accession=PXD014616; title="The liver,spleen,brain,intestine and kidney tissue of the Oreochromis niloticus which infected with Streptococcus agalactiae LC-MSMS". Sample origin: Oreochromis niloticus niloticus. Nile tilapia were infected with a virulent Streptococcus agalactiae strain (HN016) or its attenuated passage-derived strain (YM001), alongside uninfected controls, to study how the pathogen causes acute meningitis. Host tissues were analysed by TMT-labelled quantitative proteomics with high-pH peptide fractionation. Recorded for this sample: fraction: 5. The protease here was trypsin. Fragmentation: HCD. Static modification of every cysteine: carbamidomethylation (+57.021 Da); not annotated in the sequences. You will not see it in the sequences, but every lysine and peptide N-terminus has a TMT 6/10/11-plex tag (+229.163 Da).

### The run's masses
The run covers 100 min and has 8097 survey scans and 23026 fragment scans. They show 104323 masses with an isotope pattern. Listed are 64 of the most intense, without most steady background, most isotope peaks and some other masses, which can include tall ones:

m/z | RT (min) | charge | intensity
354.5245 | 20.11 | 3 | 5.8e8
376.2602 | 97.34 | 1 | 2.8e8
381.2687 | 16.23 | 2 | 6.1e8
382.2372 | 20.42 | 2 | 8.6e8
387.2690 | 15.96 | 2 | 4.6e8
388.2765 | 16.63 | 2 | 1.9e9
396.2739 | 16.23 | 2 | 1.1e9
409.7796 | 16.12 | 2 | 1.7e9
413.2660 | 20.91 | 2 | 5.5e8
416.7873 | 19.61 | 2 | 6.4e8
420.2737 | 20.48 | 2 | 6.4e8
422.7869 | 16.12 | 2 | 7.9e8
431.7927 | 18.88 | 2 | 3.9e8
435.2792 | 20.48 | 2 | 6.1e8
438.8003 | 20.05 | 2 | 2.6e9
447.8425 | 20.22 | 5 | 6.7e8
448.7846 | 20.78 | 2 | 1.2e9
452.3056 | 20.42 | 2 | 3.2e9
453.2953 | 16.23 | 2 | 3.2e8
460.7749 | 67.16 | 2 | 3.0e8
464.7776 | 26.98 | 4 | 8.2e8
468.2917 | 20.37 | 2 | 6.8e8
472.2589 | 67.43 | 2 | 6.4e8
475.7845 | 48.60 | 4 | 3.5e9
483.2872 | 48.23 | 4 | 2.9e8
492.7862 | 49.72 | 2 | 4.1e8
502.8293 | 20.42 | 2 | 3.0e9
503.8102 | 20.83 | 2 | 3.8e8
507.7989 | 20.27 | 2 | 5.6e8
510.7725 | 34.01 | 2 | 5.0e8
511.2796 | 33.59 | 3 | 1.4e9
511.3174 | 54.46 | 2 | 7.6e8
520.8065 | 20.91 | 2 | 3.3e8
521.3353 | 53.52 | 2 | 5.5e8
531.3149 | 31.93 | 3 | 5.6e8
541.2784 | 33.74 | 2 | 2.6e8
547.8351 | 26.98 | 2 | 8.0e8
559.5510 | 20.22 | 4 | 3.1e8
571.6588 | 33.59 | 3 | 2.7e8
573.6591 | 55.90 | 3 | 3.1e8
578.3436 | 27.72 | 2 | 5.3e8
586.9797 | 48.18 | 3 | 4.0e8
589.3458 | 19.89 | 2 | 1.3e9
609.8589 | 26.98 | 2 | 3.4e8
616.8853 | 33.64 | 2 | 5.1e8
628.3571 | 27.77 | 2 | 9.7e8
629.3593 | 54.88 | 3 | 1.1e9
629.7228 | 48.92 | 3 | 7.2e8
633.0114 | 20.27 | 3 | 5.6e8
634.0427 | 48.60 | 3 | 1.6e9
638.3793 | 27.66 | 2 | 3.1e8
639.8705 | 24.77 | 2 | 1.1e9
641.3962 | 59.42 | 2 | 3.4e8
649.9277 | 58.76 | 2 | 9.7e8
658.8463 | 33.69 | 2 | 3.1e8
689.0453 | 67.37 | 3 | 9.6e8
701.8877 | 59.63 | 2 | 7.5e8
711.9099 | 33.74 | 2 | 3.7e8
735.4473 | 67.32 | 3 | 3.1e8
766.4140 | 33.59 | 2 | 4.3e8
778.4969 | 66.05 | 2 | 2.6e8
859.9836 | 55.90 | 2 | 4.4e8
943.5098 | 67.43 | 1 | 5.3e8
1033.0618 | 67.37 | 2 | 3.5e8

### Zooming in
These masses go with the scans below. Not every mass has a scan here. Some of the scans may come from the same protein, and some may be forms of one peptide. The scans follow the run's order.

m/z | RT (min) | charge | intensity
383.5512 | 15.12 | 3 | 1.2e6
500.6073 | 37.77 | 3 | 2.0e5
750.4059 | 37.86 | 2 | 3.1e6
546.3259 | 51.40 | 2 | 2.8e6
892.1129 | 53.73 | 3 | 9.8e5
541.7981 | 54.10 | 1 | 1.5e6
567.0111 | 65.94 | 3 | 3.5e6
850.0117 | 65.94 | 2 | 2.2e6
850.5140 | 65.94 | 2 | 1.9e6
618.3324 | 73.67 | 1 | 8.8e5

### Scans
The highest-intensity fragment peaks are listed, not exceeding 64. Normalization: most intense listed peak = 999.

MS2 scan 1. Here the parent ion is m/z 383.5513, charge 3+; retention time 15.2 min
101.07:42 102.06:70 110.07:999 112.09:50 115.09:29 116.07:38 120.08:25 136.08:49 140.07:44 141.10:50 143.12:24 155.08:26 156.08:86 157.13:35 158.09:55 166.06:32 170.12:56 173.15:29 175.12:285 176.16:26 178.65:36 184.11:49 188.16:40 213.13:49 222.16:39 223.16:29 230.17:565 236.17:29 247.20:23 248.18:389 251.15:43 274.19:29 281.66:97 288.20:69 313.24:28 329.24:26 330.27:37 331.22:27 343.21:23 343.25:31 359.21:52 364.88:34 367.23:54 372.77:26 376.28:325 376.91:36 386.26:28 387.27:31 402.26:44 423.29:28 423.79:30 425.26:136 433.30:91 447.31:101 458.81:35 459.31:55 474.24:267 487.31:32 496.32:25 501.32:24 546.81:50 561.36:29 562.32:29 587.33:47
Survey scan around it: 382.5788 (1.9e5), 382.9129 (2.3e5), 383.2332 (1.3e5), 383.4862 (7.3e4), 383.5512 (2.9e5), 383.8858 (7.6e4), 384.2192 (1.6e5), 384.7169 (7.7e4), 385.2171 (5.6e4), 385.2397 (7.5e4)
Peptide candidates:
  EDIHHLR - 80%
Protein: Heat shock 70 kDa protein 13 (HSPA13, I3JCF7), if the peptide is right
Ion assignments: 102.06 [immonium E]; 110.07 [immonium H]; 112.09 [immonium R-17]; 158.09 [y1-17]; 175.12 [y1]; 213.13 [y3^2]; 230.17 [whole tag]; 281.66 [y4^2]; 288.20 [y2]; 331.22 [a1]; 359.21 [b1]; 425.26 [y3]; 474.24 [b2]; 562.32 [y4]; 587.33 [b3]

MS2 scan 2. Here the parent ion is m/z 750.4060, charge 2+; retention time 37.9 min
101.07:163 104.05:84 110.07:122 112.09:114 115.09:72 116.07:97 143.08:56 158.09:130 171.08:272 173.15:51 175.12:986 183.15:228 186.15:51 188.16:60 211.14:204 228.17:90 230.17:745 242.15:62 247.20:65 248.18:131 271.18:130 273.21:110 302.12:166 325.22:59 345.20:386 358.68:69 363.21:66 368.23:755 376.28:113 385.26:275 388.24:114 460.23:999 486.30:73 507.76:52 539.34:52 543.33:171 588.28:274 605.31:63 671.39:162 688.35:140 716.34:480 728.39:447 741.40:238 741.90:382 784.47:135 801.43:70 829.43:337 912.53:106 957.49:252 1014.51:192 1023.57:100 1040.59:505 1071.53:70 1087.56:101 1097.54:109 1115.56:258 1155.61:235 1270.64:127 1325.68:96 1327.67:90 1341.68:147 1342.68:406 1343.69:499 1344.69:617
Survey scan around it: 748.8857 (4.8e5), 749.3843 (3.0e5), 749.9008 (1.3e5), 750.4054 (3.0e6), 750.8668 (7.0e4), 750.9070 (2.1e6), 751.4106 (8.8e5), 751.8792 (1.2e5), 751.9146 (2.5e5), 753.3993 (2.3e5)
Peptide candidates:
  DDQQLQGTPLR - 99%
Protein: Proteasome assembly chaperone 2 (psmg2, I3J3E7)
Ion assignments: 101.07 [immonium Q]; 112.09 [immonium R-17]; 158.09 [y1-17]; 175.12 [y1]; 183.15 [PL-28 internal]; 211.14 [PL internal]; 230.17 [whole tag]; 242.15 [QL internal]; 271.18 [y2-17]; 345.20 [b1]; 368.23 [y3-17]; 385.26 [y3]; 460.23 [b2]; 486.30 [y4]; 543.33 [y5]; 588.28 [b3]; 671.39 [y6]; 688.35 [a4]; 716.34 [b4]; 741.40 [prec-18^2]; 741.90 [prec-17^2]; 784.47 [y7]; 801.43 [a5]; 829.43 [b5]; 912.53 [y8]; 957.49 [b6]; 1014.51 [b7]; 1023.57 [y9-17]; 1040.59 [y9]; 1087.56 [a8]; 1097.54 [b8-18]; 1115.56 [b8]; 1155.61 [y10]

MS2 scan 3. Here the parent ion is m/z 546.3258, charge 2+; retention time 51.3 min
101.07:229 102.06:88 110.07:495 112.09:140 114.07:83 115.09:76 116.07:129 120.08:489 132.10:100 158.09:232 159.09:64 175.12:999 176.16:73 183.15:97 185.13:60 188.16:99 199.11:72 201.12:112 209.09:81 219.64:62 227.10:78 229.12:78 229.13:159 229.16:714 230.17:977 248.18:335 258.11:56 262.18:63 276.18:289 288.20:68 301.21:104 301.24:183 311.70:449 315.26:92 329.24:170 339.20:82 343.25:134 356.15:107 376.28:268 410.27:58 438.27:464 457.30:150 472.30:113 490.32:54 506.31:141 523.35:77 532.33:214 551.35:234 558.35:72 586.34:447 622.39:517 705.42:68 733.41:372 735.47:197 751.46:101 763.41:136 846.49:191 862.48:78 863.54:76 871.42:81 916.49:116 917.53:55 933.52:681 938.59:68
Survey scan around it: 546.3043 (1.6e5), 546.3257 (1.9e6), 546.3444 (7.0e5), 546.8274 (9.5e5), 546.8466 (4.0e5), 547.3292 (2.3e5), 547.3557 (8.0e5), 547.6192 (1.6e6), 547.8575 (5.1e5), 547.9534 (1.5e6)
Peptide candidates:
  VQEFLAR - 99%
Protein: UTP--glucose-1-phosphate uridylyltransferase (UGP2, I3KGB0)
Ion assignments: 101.07 [immonium Q]; 102.06 [immonium E]; 112.09 [immonium R-17]; 120.08 [immonium F]; 158.09 [y1-17]; 175.12 [y1]; 229.13 [y2-17]; 230.17 [whole tag]; 301.24 [a1]; 329.24 [b1]; 457.30 [b2]; 506.31 [y4]; 558.35 [a3]; 586.34 [b3]; 705.42 [a4]; 733.41 [b4]; 763.41 [y6]; 846.49 [b5]; 917.53 [b6]

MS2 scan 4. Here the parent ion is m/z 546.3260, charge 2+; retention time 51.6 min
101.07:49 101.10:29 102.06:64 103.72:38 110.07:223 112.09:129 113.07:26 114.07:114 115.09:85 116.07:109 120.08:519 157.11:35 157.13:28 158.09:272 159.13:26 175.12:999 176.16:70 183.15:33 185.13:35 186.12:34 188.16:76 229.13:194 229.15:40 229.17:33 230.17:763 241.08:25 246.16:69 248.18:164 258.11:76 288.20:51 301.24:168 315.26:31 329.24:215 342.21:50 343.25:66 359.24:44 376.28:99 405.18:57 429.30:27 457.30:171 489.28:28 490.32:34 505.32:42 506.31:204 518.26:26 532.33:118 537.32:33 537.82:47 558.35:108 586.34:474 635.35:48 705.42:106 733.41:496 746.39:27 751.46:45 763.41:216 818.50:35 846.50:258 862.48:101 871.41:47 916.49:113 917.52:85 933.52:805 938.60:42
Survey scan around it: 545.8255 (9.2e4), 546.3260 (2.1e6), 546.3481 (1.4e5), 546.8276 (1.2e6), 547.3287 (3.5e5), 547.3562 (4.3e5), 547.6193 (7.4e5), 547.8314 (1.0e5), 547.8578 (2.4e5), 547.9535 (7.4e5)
The same precursor as scan 3 and at about the same time. Shared peaks include scan 3's b1, b2, b3, b4, b5, y1, y4 and y6.
Peptide candidates:
  VQEFLAR - 99%
Protein: UTP--glucose-1-phosphate uridylyltransferase (UGP2, I3KGB0)
Ion assignments: 101.07 [immonium Q]; 102.06 [immonium E]; 112.09 [immonium R-17]; 120.08 [immonium F]; 157.11 [y1-18]; 157.13 [LA-28 internal]; 158.09 [y1-17]; 175.12 [y1]; 185.13 [LA internal]; 229.13 [y2-17]; 230.17 [whole tag]; 246.16 [y2]; 258.11 [QE internal]; 301.24 [a1]; 329.24 [b1]; 342.21 [y3-17]; 359.24 [y3]; 405.18 [QEF internal]; 429.30 [a2]; 457.30 [b2]; 489.28 [y4-17]; 506.31 [y4]; 518.26 [QEFL internal]; 537.32 [prec-18^2]; 558.35 [a3]; 586.34 [b3]; 635.35 [y5]; 705.42 [a4]; 733.41 [b4]; 746.39 [y6-17]; 763.41 [y6]; 818.50 [a5]; 846.50 [b5]

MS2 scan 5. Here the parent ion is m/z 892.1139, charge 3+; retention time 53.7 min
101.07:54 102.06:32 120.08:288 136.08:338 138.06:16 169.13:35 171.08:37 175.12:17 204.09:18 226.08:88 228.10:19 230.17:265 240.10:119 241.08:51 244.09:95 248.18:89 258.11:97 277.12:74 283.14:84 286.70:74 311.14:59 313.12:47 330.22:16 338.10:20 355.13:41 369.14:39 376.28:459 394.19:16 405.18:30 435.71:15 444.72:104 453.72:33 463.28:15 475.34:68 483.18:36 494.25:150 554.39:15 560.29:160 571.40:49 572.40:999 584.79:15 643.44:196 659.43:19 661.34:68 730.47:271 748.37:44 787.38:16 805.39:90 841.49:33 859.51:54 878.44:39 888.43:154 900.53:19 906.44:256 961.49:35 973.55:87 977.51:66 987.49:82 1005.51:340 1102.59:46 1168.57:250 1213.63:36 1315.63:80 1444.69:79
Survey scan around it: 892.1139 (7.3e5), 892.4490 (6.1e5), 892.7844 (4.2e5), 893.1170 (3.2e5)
Peptide candidates:
  GTGDTSGTVYFEQENESAPVK - 99%
Protein: superoxide dismutase (SOD1, A0A669BA97)
Ion assignments: 101.07 [immonium Q]; 102.06 [immonium E]; 120.08 [immonium F]; 136.08 [immonium Y]; 226.08 [EN-18 internal]; 230.17 [whole tag]; 240.10 [EQ-18 internal]; 244.09 [EN internal]; 258.11 [EQ internal]; 277.12 [FE internal]; 283.14 [YF-28 internal]; 286.70 [y3^2]; 311.14 [YF internal]; 376.28 [y1]; 405.18 [FEQ internal]; 475.34 [y2]; 554.39 [y3-18]; 560.29 [b4]; 572.40 [y3]; 643.44 [y4]; 661.34 [b5]; 730.47 [y5]; 748.37 [b6]; 787.38 [b7-18]; 805.39 [b7]; 841.49 [y6-18]; 859.51 [y6]; 878.44 [a8]; 888.43 [b8-18]; 906.44 [b8]; 973.55 [y7]; 977.51 [a9]; 987.49 [b9-18]; 1005.51 [b9]; 1102.59 [y8]; 1168.57 [b10]; 1213.63 [y9-17]; 1315.63 [b11]; 1444.69 [b12]

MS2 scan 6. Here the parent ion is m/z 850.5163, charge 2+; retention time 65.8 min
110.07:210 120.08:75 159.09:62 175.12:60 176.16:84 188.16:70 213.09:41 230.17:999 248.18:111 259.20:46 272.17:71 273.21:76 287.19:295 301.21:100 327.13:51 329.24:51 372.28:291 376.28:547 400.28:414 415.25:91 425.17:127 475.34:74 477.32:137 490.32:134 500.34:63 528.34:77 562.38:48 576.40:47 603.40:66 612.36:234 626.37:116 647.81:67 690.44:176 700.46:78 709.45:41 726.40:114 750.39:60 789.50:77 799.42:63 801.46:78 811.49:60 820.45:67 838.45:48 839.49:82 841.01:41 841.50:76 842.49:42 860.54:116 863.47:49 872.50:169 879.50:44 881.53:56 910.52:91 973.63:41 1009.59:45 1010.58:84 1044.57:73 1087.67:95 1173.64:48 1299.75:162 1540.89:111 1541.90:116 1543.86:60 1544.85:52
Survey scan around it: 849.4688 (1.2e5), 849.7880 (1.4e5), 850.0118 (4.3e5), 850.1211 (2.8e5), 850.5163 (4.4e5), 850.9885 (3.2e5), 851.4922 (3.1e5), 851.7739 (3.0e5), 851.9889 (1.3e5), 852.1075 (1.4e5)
Peptide candidates:
  GLPDNIAVSLNK at M+1 - 99%
Protein: UTP--glucose-1-phosphate uridylyltransferase (UGP2, I3KGB0)
Ion assignments: 213.09 [PD internal]; 230.17 [whole tag]; 259.20 [a1]; 287.19 [b1]; 327.13 [PDN internal]; 372.28 [a2]; 376.28 [y1]; 400.28 [b2]; 490.32 [y2]; 603.40 [y3]; 612.36 [b4]; 690.44 [y4]; 726.40 [b5]; 789.50 [y5]; 811.49 [a6]; 839.49 [b6]; 841.01 [prec-18^2]; 841.50 [prec-17^2]; 860.54 [y6]; 910.52 [b7]; 973.63 [y7]; 1009.59 [b8]; 1010.58 [b8 M+1]; 1087.67 [y8]; 1299.75 [y10]

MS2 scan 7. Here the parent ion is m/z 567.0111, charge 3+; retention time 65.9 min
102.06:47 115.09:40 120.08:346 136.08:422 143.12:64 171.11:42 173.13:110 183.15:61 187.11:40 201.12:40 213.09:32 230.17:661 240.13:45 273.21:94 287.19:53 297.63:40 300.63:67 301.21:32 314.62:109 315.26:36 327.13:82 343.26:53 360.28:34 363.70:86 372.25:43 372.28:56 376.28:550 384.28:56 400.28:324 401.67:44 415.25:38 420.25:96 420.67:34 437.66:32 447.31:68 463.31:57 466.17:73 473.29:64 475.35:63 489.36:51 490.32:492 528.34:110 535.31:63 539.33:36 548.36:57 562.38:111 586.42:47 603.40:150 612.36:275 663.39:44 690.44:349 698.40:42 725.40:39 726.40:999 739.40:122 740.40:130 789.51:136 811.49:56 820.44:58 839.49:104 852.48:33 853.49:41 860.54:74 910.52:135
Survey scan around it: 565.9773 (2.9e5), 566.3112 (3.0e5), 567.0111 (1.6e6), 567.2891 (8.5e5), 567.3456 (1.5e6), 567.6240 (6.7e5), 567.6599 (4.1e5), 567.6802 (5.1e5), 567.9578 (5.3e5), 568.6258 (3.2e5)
Peptide candidates:
  GLPDNIAVSLNK - 99%
Protein: UTP--glucose-1-phosphate uridylyltransferase (UGP2, I3KGB0)
Ion assignments: 143.12 [AV-28 internal]; 171.11 [AV internal]; 173.13 [SL-28 internal]; 187.11 [VS internal]; 201.12 [SL internal]; 213.09 [PD internal]; 230.17 [whole tag]; 287.19 [b1]; 327.13 [PDN internal]; 372.28 [a2]; 376.28 [y1]; 400.28 [b2]; 473.29 [y2-17]; 490.32 [y2]; 603.40 [y3]; 612.36 [b4]; 690.44 [y4]; 698.40 [y11-17^2]; 726.40 [b5]; 789.51 [y5]; 811.49 [a6]; 839.49 [b6]; 860.54 [y6]; 910.52 [b7]

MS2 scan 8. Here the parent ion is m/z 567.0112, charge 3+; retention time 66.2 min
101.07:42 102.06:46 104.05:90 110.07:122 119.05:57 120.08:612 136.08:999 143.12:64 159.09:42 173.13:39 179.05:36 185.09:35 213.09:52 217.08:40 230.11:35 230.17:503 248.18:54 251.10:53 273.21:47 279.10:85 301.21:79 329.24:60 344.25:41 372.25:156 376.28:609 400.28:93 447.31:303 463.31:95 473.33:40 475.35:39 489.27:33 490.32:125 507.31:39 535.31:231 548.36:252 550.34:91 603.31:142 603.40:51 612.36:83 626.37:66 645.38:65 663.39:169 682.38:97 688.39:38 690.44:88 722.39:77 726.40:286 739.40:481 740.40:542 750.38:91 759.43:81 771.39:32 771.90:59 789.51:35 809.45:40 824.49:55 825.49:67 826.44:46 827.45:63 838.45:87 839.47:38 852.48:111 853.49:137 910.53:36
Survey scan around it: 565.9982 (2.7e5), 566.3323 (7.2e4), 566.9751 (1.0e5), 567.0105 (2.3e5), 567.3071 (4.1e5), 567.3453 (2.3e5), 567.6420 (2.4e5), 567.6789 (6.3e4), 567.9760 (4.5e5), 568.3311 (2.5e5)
Same precursor as scan 7 and at about the same time. Shared peaks include scan 7's b4, b5, b7, y1, y2, y3, y4 and y5.
Peptide candidates:
  GLPDNIAVSLNK - 99%
Protein: UTP--glucose-1-phosphate uridylyltransferase (UGP2, I3KGB0)
Ion assignments: 230.17 [whole tag]; 376.28 [y1]; 400.28 [b2]; 490.32 [y2]; 603.40 [y3]; 612.36 [b4]; 690.44 [y4]; 726.40 [b5]; 789.51 [y5]; 910.53 [b7]
Probable second peptide in the scan: VCNFLPDSYK (3+, m/z 567.64): 489.27 [b2]; 603.31 [b3]; 626.37 [y3]; 750.38 [b4]; 838.45 [y5]

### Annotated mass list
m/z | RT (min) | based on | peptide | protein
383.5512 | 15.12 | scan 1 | EDIHHLR (uncertain) | HSPA13, if the peptide is right
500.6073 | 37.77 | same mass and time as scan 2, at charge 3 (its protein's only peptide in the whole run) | DDQQLQGTPLR | psmg2 (rests on one peptide)
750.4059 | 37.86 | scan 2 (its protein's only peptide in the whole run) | DDQQLQGTPLR | psmg2 (rests on one peptide)
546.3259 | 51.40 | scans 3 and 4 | VQEFLAR | UGP2
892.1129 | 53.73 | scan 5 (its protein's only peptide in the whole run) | GTGDTSGTVYFEQENESAPVK | SOD1 (rests on one peptide)
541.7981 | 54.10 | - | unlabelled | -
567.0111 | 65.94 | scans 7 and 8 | GLPDNIAVSLNK | UGP2
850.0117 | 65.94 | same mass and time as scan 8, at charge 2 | GLPDNIAVSLNK | UGP2
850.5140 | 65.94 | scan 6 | GLPDNIAVSLNK at M+1 | UGP2
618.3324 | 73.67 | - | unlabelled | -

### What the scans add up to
- Scans 3, 4, 6, 7 and 8: 2 peptides of UTP--glucose-1-phosphate uridylyltransferase (UGP2, I3KGB0). These scans cover residues 89-100 and 432-438 of its 501 residues.